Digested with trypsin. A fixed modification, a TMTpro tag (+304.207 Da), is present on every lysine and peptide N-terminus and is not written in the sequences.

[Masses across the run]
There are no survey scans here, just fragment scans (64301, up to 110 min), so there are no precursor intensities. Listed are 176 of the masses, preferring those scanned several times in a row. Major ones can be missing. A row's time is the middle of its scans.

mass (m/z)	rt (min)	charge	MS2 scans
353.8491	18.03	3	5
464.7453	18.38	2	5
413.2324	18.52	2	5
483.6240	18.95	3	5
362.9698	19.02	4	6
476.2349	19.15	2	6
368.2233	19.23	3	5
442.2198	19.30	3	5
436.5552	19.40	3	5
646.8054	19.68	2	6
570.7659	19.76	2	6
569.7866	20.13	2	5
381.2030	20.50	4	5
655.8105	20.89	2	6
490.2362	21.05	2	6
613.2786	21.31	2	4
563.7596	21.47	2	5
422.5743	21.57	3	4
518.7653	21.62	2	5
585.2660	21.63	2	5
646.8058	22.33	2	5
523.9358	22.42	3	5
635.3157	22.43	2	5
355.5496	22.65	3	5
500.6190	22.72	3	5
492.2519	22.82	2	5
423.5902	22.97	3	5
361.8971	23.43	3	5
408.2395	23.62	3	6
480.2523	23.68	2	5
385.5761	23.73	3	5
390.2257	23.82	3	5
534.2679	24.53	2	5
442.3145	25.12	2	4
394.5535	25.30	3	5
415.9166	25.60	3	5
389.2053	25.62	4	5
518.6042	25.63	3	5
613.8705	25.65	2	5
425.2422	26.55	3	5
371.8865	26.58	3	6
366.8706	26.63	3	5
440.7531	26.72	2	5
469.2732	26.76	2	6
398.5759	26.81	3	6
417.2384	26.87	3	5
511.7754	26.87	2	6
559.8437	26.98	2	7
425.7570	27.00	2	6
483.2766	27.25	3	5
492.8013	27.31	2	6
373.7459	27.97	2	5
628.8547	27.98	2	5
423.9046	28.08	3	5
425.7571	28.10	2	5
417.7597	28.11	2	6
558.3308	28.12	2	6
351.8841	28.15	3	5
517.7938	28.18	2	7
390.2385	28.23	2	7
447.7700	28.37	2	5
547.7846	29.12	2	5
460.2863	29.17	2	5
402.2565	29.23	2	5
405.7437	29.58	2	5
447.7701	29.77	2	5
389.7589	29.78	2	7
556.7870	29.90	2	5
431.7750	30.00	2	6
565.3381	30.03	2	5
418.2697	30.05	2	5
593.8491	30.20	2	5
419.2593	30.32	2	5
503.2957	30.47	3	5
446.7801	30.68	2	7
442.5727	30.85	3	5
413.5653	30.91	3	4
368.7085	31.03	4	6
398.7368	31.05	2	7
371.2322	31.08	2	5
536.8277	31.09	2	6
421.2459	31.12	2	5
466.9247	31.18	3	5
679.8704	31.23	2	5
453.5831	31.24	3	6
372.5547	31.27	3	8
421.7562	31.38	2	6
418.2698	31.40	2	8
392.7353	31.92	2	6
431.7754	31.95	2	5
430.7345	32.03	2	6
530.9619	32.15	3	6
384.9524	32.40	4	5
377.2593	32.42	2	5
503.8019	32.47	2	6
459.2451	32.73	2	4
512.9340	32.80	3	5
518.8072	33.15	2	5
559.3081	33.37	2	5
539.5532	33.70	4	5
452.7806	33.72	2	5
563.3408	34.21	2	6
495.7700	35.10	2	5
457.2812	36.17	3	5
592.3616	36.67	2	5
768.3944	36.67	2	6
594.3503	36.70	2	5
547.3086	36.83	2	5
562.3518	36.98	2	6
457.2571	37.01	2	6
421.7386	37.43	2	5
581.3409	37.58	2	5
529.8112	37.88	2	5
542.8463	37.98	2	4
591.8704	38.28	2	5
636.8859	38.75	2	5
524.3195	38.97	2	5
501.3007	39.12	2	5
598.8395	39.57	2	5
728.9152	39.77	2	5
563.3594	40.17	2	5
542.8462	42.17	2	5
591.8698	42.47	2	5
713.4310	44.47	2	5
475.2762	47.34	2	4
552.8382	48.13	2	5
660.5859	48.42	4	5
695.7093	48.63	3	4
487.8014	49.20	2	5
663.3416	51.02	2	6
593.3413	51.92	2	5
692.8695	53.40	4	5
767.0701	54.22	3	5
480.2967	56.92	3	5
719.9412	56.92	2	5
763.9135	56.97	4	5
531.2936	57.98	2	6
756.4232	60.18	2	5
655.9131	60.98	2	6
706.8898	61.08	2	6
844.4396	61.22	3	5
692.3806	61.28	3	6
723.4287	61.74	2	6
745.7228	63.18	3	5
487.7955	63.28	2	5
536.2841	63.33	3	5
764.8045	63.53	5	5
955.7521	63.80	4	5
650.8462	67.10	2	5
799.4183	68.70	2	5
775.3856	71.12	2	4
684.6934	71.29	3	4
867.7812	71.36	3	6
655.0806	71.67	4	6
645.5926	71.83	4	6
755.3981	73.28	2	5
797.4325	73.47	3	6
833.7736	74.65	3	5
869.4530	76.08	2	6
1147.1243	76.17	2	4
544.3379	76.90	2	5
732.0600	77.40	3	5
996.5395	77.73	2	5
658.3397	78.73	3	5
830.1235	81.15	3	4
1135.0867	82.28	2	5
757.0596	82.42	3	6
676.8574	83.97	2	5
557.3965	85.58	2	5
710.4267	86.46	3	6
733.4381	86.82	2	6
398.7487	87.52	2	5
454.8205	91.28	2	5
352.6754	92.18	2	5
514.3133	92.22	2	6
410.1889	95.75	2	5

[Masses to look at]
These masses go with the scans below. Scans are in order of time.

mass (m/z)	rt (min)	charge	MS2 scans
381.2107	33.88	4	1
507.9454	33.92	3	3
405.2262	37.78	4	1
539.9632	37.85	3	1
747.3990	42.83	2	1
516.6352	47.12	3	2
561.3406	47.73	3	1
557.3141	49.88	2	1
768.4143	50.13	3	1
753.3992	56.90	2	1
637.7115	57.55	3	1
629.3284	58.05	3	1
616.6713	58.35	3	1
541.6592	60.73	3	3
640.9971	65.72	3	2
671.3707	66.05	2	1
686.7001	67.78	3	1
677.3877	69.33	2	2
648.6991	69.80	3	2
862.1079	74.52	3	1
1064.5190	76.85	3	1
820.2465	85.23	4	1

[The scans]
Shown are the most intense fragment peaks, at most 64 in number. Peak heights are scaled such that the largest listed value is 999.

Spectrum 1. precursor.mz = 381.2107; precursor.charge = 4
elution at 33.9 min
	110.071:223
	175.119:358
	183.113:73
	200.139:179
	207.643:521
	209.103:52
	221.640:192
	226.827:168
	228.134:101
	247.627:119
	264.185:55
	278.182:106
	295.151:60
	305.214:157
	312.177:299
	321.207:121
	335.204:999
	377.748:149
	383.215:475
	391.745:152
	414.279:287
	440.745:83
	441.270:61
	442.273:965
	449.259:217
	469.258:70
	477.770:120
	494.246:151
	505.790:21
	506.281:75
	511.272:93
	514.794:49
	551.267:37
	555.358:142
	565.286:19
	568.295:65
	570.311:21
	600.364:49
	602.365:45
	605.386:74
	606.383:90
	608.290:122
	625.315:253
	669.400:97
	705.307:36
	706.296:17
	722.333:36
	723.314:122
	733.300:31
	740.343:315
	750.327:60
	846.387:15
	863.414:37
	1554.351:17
Suggested sequence: HLNIDGGQAHR 0.99
Fragment ions:
175.119  y1 +R
312.177  y2 +H
383.215  y3 +A
511.272  y4 +Q
568.295  y5 +G
625.315  y6 +G
740.343  y7 +D
442.273  b1 +H
221.640  b1^2
555.358  b2 +L
278.182  b2^2
669.400  b3 +N
335.204  b3^2
391.745  b4^2 +I
449.259  b5^2 +D
477.770  b6^2 +G
506.281  b7^2 +G
570.311  b8^2 +Q
295.151  y2-17
494.246  y4-17
247.627  y4-17^2
551.267  y5-17
608.290  y6-17
722.333  y7-18
723.314  y7-17
440.745  b5-17^2
469.258  b6-17^2
414.279  a1
200.139  LN-28 internal
209.103  AH internal
228.134  LN internal
110.071  H immonium
305.214  tag ion

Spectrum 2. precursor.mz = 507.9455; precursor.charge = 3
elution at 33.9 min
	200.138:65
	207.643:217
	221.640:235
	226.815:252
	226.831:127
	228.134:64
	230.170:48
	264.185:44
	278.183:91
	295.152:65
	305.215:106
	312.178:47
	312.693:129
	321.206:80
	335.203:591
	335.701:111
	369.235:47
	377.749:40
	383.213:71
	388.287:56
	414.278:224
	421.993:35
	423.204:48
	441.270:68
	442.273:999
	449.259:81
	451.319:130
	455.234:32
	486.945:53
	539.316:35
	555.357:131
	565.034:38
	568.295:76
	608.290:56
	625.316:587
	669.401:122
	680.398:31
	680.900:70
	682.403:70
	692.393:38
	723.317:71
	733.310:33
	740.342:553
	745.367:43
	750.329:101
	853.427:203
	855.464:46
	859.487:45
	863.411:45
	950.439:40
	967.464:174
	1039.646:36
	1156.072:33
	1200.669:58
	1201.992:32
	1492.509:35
The same neutral mass as scan 1, in a different charge state and at about the same time. The peaks in common include scan 1's b3, b3^2, b5^2, y2, y3, y5, y6 and y7.
Suggested sequence: HLNIDGGQAHR 0.99
Fragment ions:
312.178  y2 +HR
383.213  y3 +A
568.295  y5 +GQ
625.316  y6 +G
740.342  y7 +D
853.427  y8 +I
967.464  y9 +N
442.273  b1 +H
221.640  b1^2
555.357  b2 +L
278.183  b2^2
669.401  b3 +N
335.203  b3^2
449.259  b5^2 +ID
295.152  y2-17
608.290  y6-17
723.317  y7-17
950.439  y9-17
414.278  a1
200.138  LN-28 internal
228.134  LN internal
305.215  tag ion

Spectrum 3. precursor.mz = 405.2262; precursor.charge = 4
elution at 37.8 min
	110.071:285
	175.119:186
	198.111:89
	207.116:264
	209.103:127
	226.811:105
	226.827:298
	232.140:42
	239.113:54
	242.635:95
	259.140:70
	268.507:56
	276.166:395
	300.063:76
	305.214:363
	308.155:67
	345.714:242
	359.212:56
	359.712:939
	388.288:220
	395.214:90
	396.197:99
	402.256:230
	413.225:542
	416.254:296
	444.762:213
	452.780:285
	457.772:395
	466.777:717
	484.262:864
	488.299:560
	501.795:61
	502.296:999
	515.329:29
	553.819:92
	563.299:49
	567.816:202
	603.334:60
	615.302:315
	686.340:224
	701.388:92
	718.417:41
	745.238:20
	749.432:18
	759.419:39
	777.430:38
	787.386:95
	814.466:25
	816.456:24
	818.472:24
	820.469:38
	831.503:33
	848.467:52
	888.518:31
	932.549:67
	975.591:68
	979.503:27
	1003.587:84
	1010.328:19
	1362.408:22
Suggested sequence: RAGEITAMAHTR 0.99
Fragment ions:
175.119  y1 +R
276.166  y2 +T
413.225  y3 +H
207.116  y3^2
484.262  y4 +A
242.635  y4^2
615.302  y5 +M
308.155  y5^2
686.340  y6 +A
787.386  y7 +T
718.417  b4
359.712  b4^2
831.503  b5 +I
416.254  b5^2
932.549  b6 +T
466.777  b6^2
1003.587  b7 +A
502.296  b7^2
567.816  b8^2 +M
603.334  b9^2 +A
259.140  y2-17
395.214  y3-18
396.197  y3-17
198.111  y3-18^2
515.329  b2-17
701.388  b4-17
814.466  b5-17
457.772  b6-18^2
975.591  a7
209.103  AH internal
239.113  HT internal
110.071  H immonium
305.214  tag ion

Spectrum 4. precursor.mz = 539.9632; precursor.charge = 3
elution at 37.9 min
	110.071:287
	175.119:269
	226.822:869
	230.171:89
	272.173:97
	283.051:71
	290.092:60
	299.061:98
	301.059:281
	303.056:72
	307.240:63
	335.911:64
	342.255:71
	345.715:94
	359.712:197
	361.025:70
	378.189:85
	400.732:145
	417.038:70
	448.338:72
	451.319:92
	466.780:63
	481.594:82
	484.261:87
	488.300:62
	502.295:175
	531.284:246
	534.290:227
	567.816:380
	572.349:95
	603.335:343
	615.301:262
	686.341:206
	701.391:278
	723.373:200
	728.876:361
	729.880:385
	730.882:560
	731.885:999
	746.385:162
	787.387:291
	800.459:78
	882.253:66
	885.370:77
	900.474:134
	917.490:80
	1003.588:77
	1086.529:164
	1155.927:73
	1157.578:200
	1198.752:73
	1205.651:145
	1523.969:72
Same neutral mass as scan 3, in a different charge state and at about the same time. Shared peaks include that scan's b7^2, b8^2, b9^2, y1, y4, y5, y6 and y7.
Suggested sequence: RAGEITAMAHTR 0.99
Fragment ions:
175.119  y1 +R
484.261  y4 +AHT
615.301  y5 +M
686.341  y6 +A
787.387  y7 +T
900.474  y8 +I
1086.529  y10 +GE
1157.578  y11 +A
359.712  b4^2
466.780  b6^2 +IT
1003.588  b7 +A
502.295  b7^2
567.816  b8^2 +M
1205.651  b9 +A
603.335  b9^2
572.349  b3-17
701.391  b4-17
534.290  prec-17^3
110.071  H immonium

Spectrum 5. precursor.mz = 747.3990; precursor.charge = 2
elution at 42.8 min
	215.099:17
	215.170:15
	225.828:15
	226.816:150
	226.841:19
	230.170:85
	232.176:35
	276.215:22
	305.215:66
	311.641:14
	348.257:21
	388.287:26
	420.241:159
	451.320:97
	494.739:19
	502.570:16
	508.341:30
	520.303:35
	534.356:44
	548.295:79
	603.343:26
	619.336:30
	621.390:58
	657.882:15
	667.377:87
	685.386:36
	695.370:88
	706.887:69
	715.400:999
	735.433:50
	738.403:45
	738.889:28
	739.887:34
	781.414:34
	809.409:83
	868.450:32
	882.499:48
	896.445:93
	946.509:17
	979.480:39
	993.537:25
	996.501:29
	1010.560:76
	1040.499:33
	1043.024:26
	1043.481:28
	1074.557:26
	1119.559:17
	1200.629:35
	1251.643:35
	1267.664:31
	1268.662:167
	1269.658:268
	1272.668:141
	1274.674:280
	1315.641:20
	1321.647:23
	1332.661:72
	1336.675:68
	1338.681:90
Suggested sequence: DQFNSM[Oxidation]K 0.99
Fragment ions:
451.320  y1 +K
685.386  y3 +SM[Oxidation]
946.509  y5 +FN
1074.557  y6 +Q
420.241  b1 +D
548.295  b2 +Q
695.370  b3 +F
809.409  b4 +N
896.445  b5 +S
1043.481  b6 +M[Oxidation]
534.356  y2-64
621.390  y3-64
735.433  y4-64
781.414  y4-18
882.499  y5-64
1010.560  y6-64
979.480  b6-64
520.303  a2
667.377  a3
868.450  a5
715.400  prec-64^2
738.403  prec-18^2
738.889  prec-17^2
305.215  tag ion

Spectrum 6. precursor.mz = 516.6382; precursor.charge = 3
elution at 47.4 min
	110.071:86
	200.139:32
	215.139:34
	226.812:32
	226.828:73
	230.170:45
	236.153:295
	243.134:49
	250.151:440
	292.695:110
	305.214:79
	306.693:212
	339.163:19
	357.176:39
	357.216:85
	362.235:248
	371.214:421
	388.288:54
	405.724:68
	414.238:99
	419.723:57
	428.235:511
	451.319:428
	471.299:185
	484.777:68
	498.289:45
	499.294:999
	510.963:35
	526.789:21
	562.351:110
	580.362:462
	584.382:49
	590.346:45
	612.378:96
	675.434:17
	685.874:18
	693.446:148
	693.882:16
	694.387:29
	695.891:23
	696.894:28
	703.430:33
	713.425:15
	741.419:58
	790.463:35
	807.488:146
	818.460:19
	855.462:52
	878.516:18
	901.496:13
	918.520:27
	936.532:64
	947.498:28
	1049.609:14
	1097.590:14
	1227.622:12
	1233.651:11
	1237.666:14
Suggested sequence: GHLENLEK 0.99
Fragment ions:
451.319  y1 +K
580.362  y2 +E
693.446  y3 +L
807.488  y4 +N
936.532  y5 +E
1049.609  y6 +L
362.235  b1 +G
499.294  b2 +H
250.151  b2^2
612.378  b3 +L
306.693  b3^2
741.419  b4 +E
371.214  b4^2
855.462  b5 +N
428.235  b5^2
484.777  b6^2 +L
1097.590  b7 +E
562.351  y2-18
675.434  y3-18
790.463  y4-17
918.520  y5-18
419.723  b5-17^2
471.299  a2
584.382  a3
713.425  a4
510.963  prec-17^3
215.139  LE-28 internal
243.134  LE internal
339.163  LEN-18 internal
357.176  LEN internal
110.071  H immonium
305.214  tag ion

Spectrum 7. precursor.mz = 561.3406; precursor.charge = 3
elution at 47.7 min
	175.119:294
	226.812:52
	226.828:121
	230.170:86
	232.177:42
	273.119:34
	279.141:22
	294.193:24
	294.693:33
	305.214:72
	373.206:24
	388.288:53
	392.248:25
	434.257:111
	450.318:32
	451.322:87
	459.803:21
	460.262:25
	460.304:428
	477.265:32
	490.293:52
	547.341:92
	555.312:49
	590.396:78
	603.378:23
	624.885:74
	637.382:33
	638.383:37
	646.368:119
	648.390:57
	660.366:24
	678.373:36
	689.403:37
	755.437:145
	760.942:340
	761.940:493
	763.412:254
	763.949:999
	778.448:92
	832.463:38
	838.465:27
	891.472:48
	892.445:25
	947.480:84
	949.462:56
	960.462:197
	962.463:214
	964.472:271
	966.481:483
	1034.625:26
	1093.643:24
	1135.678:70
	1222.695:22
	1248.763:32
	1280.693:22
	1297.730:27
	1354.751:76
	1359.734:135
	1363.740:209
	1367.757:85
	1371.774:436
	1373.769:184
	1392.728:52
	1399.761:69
Suggested sequence: EITDQAIKR 0.99
Fragment ions:
175.119  y1 +R
460.304  y5^2
1034.625  y6 +D
1135.678  y7 +T
1248.763  y8 +I
624.885  y8^2
434.257  b1 +E
547.341  b2 +I
648.390  b3 +T
763.412  b4 +D
891.472  b5 +Q
590.396  y2-17
305.214  tag ion

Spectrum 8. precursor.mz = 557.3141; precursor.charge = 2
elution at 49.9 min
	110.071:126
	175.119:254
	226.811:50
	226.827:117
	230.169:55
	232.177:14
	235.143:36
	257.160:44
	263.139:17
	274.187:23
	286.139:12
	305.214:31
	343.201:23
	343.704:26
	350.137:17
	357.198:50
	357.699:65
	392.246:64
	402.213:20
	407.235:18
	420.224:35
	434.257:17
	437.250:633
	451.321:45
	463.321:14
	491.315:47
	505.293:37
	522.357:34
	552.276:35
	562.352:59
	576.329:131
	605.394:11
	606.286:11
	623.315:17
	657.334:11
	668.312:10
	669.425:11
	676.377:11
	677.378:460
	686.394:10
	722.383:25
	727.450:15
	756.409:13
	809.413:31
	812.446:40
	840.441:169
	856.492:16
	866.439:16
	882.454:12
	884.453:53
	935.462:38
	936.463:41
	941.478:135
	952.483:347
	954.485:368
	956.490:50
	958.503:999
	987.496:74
Suggested sequence: SVADYVR 0.95
Fragment ions:
175.119  y1 +R
274.187  y2 +V
437.250  y3 +Y
552.276  y4 +D
623.315  y5 +A
722.383  y6 +V
392.246  b1 +S
491.315  b2 +V
562.352  b3 +A
677.378  b4 +D
840.441  b5 +Y
257.160  y2-17
420.224  y3-17
606.286  y5-17
463.321  a2
812.446  a5
286.139  VAD internal
350.137  ADY internal
305.214  tag ion

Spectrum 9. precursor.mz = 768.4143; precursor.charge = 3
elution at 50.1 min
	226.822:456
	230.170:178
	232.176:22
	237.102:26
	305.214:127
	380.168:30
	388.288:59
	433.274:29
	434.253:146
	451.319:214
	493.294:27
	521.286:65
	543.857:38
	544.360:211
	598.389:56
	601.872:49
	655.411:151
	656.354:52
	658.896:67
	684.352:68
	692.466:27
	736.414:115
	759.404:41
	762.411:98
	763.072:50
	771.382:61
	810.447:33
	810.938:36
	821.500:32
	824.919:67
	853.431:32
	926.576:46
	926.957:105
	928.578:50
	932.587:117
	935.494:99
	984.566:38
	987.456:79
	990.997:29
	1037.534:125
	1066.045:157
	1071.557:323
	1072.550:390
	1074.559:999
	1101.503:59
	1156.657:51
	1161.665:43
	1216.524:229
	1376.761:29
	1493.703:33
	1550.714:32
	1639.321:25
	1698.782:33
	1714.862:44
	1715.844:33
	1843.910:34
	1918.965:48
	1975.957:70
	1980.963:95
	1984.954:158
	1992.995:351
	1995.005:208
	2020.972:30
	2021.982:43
Suggested sequence: ESYSSENDKGFK 0.99
Fragment ions:
451.319  y1 +K
598.389  y2 +F
655.411  y3 +G
544.360  y4^2 +K
601.872  y5^2 +D
658.896  y6^2 +N
810.447  y9^2 +SSE
935.494  y11^2 +SY
434.253  b1 +E
521.286  b2 +S
684.352  b3 +Y
771.382  b4 +S
987.456  b6 +SE
1101.503  b7 +N
1216.524  b8 +D
824.919  b9^2 +K
853.431  b10^2 +G
926.957  b11^2 +F
493.294  a2
656.354  a3
762.411  prec-18^3
305.214  tag ion

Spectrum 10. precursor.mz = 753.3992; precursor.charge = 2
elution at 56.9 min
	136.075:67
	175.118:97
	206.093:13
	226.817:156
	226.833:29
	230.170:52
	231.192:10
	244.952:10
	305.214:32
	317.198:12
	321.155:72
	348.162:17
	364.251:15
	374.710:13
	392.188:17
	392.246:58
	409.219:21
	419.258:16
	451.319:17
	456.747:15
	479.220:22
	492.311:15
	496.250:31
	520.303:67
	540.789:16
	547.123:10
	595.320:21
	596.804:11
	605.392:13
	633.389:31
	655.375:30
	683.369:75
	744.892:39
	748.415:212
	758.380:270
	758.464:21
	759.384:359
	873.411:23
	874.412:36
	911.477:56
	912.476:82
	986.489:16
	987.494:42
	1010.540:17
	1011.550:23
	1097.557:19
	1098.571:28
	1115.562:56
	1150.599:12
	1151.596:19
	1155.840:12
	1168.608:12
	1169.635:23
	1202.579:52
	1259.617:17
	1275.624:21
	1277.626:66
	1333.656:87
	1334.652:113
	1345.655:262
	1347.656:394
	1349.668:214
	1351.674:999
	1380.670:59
Suggested sequence: SQLDYVSAYR 0.99
Fragment ions:
175.118  y1 +R
409.219  y3 +AY
496.250  y4 +S
595.320  y5 +V
758.380  y6 +Y
873.411  y7 +D
986.489  y8 +L
392.246  b1 +S
520.303  b2 +Q
633.389  b3 +L
748.415  b4 +D
911.477  b5 +Y
1010.540  b6 +V
1168.608  b8 +SA
321.155  y2-17
392.188  y3-17
479.220  y4-17
1150.599  b8-18
1151.596  b8-17
364.251  a1
492.311  a2
605.392  a3
136.075  Y immonium
305.214  tag ion

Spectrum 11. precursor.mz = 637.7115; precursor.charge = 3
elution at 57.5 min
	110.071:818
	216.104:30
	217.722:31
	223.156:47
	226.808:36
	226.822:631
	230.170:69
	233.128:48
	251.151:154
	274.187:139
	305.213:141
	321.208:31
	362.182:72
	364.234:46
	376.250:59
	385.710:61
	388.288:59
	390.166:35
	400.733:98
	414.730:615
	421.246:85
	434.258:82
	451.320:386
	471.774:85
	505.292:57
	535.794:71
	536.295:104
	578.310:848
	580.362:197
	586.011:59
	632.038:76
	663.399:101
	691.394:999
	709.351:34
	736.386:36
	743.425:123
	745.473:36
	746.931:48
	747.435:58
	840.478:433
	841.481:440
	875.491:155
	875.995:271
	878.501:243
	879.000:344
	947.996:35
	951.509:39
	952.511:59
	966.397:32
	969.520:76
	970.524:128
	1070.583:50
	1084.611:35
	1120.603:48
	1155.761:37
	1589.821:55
Suggested sequence: unidentified

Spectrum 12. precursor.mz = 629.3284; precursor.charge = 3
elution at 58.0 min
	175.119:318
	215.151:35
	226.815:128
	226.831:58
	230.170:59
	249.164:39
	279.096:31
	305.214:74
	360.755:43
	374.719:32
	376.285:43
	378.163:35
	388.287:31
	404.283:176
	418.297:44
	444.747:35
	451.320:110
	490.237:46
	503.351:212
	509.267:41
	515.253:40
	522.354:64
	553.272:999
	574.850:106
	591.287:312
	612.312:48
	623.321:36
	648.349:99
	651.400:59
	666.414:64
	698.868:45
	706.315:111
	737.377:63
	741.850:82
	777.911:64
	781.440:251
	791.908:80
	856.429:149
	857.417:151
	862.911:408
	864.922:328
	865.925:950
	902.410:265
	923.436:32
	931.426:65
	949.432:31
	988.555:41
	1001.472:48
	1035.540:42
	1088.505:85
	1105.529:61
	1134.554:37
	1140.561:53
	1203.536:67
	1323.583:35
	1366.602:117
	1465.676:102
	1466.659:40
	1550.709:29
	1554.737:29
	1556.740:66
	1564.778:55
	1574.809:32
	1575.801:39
Suggested sequence: VVYDSVGRDTWER 0.99
Fragment ions:
175.119  y1 +R
490.237  y3 +WE
591.287  y4 +T
706.315  y5 +D
1105.529  y9
553.272  y9^2
741.850  y12^2 +VYD
404.283  b1 +V
503.351  b2 +V
666.414  b3 +Y
781.440  b4 +D
648.349  b9^2
698.868  b10^2 +T
791.908  b11^2 +W
856.429  b12^2 +E
902.410  y7-17
1001.472  y8-17
1088.505  y9-17
1203.536  y10-17
1366.602  y11-17
1465.676  y12-17
376.285  a1
623.321  prec-18^3
279.096  YD internal
378.163  VYD internal
305.214  tag ion

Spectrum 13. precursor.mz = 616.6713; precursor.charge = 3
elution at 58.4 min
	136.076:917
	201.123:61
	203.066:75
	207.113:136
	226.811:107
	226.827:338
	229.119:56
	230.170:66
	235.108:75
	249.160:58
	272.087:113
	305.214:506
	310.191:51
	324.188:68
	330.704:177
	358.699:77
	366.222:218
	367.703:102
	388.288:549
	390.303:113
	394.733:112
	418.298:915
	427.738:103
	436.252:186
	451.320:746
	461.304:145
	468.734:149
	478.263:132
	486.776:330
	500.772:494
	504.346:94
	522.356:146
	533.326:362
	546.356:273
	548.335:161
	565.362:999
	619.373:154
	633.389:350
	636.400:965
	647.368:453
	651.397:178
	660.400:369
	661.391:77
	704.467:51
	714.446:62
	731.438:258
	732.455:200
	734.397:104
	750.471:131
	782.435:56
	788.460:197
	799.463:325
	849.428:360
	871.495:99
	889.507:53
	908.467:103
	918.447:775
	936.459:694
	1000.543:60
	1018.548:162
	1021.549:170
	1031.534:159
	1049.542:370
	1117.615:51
Suggested sequence: IN[Deamidated]NSDSLYANK 0.98
Fragment ions:
451.320  y1 +K
565.362  y2 +N
636.400  y3 +A
799.463  y4 +Y
418.298  b1 +I
533.326  b2 +N[Deamidated]
647.368  b3 +N
734.397  b4 +S
849.428  b5 +D
936.459  b6 +S
1049.542  b7 +L
548.335  y2-17
310.191  y3-17^2
782.435  y4-17
918.447  b6-18
1031.534  b7-18
390.303  a1
619.373  a3
908.467  a6
1021.549  a7
201.123  SL internal
203.066  SD internal
207.113  YA-28 internal
235.108  YA internal
136.076  Y immonium
305.214  tag ion

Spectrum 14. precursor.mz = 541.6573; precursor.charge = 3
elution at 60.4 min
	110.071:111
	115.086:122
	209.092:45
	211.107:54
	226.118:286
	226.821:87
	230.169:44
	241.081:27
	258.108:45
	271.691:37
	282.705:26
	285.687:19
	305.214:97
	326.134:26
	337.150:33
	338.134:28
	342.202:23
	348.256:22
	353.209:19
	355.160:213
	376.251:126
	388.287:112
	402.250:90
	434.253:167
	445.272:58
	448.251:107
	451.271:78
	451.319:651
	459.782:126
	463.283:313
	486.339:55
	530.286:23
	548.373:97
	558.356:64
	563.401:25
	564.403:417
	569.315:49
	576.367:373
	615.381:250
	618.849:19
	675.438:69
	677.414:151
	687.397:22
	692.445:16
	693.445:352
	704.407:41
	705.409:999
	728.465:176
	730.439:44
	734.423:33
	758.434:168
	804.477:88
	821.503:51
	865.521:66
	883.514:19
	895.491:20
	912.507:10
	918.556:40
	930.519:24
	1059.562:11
Suggested sequence: ASLEPQELK 0.99
Fragment ions:
451.319  y1 +K
564.403  y2 +L
282.705  y2^2
693.445  y3 +E
821.503  y4 +Q
918.556  y5 +P
459.782  y5^2
376.251  b1 +A
463.283  b2 +S
576.367  b3 +L
705.409  b4 +E
930.519  b6 +PQ
1059.562  b7 +E
675.438  y3-18
804.477  y4-17
402.250  y4-18^2
451.271  y5-17^2
445.272  b2-18
558.356  b3-18
687.397  b4-18
912.507  b6-18
348.256  a1
548.373  a3
677.414  a4
226.118  PQ internal
258.108  QE internal
337.150  EPQ-18 internal
355.160  EPQ internal
305.214  tag ion

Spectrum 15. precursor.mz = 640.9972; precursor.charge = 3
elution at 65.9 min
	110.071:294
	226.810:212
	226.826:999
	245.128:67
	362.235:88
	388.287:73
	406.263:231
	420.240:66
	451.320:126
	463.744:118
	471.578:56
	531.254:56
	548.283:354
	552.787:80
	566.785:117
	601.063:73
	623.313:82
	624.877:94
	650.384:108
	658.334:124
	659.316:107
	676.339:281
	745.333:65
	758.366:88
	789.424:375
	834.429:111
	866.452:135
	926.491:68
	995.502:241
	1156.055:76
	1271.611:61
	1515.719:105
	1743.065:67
Suggested sequence: TPFTDEHLQPFER 0.99
Fragment ions:
548.283  y4
676.339  y5 +Q
789.424  y6 +L
926.491  y7 +H
463.744  y7^2
1271.611  y10 +TDE
1515.719  y12 +PF
758.366  y12^2
406.263  b1 +T
650.384  b3 +PF
866.452  b5 +TD
995.502  b6 +E
566.785  b7^2 +H
531.254  y4-17
658.334  y5-18
659.316  y5-17
245.128  PF internal
110.071  H immonium

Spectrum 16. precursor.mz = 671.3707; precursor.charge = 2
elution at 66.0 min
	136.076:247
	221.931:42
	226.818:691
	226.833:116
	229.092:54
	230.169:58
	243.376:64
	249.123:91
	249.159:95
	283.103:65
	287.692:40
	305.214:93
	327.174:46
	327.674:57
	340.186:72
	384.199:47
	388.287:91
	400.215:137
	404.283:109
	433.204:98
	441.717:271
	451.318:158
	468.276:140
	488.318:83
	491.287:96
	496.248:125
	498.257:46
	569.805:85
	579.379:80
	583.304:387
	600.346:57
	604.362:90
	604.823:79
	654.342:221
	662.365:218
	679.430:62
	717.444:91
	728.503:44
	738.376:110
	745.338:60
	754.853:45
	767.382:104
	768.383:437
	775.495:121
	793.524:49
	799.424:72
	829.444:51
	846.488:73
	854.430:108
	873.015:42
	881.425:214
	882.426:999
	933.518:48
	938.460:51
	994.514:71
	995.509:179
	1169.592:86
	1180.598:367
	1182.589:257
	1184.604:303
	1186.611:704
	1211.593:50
Suggested sequence: VAELESFSR 0.65
Fragment ions:
496.248  y4
738.376  y6 +LE
938.460  y8 +AE
404.283  b1 +V
604.362  b3 +AE
717.444  b4 +L
846.488  b5 +E
933.518  b6 +S
662.365  prec-18^2
305.214  tag ion

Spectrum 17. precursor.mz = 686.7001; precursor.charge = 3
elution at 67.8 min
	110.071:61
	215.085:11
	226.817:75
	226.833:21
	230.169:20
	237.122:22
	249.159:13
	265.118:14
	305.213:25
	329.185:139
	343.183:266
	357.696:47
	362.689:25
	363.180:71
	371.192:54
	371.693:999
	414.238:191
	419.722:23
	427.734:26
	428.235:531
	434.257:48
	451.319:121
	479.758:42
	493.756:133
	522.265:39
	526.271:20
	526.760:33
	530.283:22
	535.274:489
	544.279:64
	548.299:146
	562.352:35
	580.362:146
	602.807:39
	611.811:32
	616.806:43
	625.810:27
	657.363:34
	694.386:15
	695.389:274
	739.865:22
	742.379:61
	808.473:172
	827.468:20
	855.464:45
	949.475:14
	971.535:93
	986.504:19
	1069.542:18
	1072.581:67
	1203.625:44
Suggested sequence: ENHGLMTYLDEK 0.99
Fragment ions:
451.319  y1 +K
580.362  y2 +E
695.389  y3 +D
808.473  y4 +L
971.535  y5 +Y
1072.581  y6 +T
1203.625  y7 +M
434.257  b1 +E
548.299  b2 +N
343.183  b3^2 +H
742.379  b4 +G
371.693  b4^2
855.464  b5 +L
428.235  b5^2
986.504  b6 +M
493.756  b6^2
544.279  b7^2 +T
625.810  b8^2 +Y
739.865  b10^2 +LD
562.352  y2-18
530.283  b2-18
362.689  b4-18^2
363.180  b4-17^2
419.722  b5-17^2
1069.542  b7-18
535.274  b7-18^2
616.806  b8-18^2
657.363  a3
827.468  a5
237.122  TY-28 internal
265.118  TY internal
110.071  H immonium
305.213  tag ion

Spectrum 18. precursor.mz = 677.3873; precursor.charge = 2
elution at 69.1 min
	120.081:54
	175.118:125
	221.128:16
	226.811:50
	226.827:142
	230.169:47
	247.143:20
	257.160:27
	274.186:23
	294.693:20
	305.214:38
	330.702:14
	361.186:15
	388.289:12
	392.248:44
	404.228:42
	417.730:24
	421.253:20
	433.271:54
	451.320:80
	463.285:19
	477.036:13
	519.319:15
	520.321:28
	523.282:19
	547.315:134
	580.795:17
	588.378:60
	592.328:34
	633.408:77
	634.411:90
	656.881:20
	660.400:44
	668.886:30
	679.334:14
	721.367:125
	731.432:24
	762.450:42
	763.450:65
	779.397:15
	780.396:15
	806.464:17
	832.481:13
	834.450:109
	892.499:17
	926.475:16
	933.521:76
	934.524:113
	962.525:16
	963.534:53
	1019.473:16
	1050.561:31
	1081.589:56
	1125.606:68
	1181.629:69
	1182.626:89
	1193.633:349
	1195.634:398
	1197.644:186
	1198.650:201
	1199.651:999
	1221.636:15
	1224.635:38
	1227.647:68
Suggested sequence: SAEELVFVR 0.99
Fragment ions:
175.118  y1 +R
274.186  y2 +V
421.253  y3 +F
520.321  y4 +V
633.408  y5 +L
762.450  y6 +E
962.525  y8 +AE
392.248  b1 +S
463.285  b2 +A
592.328  b3 +E
721.367  b4 +E
834.450  b5 +L
933.521  b6 +V
257.160  y2-17
404.228  y3-17
120.081  F immonium
305.214  tag ion

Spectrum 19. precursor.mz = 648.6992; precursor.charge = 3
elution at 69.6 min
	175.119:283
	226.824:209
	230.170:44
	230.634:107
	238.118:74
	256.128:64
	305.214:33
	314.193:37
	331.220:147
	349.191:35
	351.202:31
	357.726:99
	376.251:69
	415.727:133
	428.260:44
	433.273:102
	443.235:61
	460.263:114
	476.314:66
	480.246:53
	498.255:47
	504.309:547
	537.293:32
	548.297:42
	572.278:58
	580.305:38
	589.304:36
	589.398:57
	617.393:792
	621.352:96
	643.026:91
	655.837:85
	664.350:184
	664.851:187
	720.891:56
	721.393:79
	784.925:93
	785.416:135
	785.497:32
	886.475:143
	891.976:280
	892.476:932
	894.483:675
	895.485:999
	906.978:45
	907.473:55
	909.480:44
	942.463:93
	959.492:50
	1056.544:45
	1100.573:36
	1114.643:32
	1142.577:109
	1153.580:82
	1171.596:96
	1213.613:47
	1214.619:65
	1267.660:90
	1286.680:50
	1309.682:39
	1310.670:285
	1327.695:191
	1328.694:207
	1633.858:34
Suggested sequence: AGALPASLEQLEERR 0.99
Fragment ions:
175.119  y1 +R
331.220  y2 +R
460.263  y3 +E
230.634  y3^2
589.304  y4 +E
415.727  y6^2 +QL
959.492  y7 +E
480.246  y7^2
580.305  y9^2 +SL
1327.695  y11 +PA
664.350  y11^2
720.891  y12^2 +L
784.925  y14^2 +GA
376.251  b1 +A
433.273  b2 +G
504.309  b3 +A
617.393  b4 +L
1114.643  b9
314.193  y2-17
443.235  y3-17
572.278  y4-17
942.463  y7-17
1142.577  y9-17
1213.613  y10-17
1309.682  y11-18
1310.670  y11-17
655.837  y11-17^2
476.314  a3
589.398  a4
643.026  prec-17^3
238.118  PAS-18 internal
256.128  PAS internal
498.255  PASLE internal
305.214  tag ion
664.851  y11^2 iso1
721.393  y12^2 iso1
1214.619  y10-17 iso1
1328.694  y11 iso1

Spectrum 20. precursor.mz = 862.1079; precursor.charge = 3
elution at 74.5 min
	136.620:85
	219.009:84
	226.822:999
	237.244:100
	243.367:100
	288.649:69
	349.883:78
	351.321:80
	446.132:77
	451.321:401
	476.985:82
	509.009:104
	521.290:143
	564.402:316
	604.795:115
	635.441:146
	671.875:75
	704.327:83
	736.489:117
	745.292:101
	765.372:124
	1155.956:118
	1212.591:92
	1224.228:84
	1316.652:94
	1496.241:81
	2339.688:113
Suggested sequence: SEPM[Oxidation]LNDTESYFNTAIK 0.90
Fragment ions:
451.321  y1 +K
564.402  y2 +I
635.441  y3 +A
736.489  y4 +T
521.290  b2 +SE
765.372  b4 +PM[Oxidation]

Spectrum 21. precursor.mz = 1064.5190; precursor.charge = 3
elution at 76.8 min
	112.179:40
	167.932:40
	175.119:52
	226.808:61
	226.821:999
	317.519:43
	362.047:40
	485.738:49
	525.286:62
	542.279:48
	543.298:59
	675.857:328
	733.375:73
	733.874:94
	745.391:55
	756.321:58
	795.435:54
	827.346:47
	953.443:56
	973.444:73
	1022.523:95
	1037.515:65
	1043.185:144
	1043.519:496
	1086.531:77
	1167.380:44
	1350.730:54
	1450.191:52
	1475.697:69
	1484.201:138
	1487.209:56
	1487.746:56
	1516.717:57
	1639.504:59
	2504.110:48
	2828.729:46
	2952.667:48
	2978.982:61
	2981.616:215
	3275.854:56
Suggested sequence: EMM[Oxidation]NFLPSNNLDDAPVLPTNDRPDR 0.50; or EM[Oxidation]MNFLPSNNLDDAPVLPTNDRPDR 0.40
Positional isomers that this scan does not fully resolve.
Fragment ions (best match):
175.119  y1 +R
543.298  y4 +RPD
485.738  y8^2
542.279  y9^2 +L
675.857  y12^2 +APV
733.375  y13^2 +D
973.444  b5
1086.531  b6 +L
525.286  y4-18
953.443  y8-17
1022.523  b6-64
1043.185  prec-64^3
733.874  y13^2 iso1
1043.519  prec-64^3 iso1

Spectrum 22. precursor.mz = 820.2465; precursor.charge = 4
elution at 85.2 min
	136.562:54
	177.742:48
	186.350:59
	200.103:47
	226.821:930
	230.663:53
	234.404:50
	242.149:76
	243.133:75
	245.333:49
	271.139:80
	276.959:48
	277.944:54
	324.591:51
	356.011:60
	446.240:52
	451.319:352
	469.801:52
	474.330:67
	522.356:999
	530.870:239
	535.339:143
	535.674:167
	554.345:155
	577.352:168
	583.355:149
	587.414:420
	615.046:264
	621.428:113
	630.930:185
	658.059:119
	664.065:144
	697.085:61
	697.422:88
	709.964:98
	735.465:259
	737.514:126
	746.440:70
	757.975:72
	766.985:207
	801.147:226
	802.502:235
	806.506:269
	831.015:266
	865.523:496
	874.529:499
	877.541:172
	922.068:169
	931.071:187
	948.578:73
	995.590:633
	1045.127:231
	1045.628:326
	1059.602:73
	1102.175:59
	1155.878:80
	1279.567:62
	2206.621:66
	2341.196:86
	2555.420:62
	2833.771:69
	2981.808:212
Suggested sequence: KPLIISGTNAGSLEVIQAAANVAK 0.99
Fragment ions:
451.319  y1 +K
522.356  y2 +A
621.428  y3 +V
735.465  y4 +N
806.506  y5 +A
877.541  y6 +A
948.578  y7 +A
737.514  b1 +K
474.330  b3^2 +PL
530.870  b4^2 +I
587.414  b5^2 +I
630.930  b6^2 +S
709.964  b8^2 +GT
766.985  b9^2 +N
802.502  b10^2 +A
831.015  b11^2 +G
874.529  b12^2 +S
931.071  b13^2 +L
995.590  b14^2 +E
1045.127  b15^2 +V
1059.602  y8-17
757.975  b9-18^2
865.523  b12-18^2
922.068  b13-18^2
200.103  QA internal
242.149  IQ internal
243.133  LE internal
271.139  QAA internal
1045.628  b15^2 iso1

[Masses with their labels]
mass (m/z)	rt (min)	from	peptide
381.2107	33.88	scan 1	HLNIDGGQAHR
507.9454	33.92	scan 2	HLNIDGGQAHR
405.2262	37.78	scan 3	RAGEITAMAHTR
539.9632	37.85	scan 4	RAGEITAMAHTR
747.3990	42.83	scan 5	DQFNSM[Oxidation]K
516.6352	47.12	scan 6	GHLENLEK
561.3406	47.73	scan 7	EITDQAIKR
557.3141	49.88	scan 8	SVADYVR
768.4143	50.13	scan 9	ESYSSENDKGFK
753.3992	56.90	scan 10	SQLDYVSAYR
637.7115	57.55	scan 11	unknown
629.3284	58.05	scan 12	VVYDSVGRDTWER
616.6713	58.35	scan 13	IN[Deamidated]NSDSLYANK
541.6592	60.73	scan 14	ASLEPQELK
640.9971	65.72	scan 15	TPFTDEHLQPFER
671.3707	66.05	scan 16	VAELESFSR (uncertain)
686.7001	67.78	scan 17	ENHGLMTYLDEK
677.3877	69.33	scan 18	SAEELVFVR
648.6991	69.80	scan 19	AGALPASLEQLEERR
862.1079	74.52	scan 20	SEPM[Oxidation]LNDTESYFNTAIK
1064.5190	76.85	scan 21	EMM[Oxidation]NFLPSNNLDDAPVLPTNDRPDR (site uncertain)
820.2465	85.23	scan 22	KPLIISGTNAGSLEVIQAAANVAK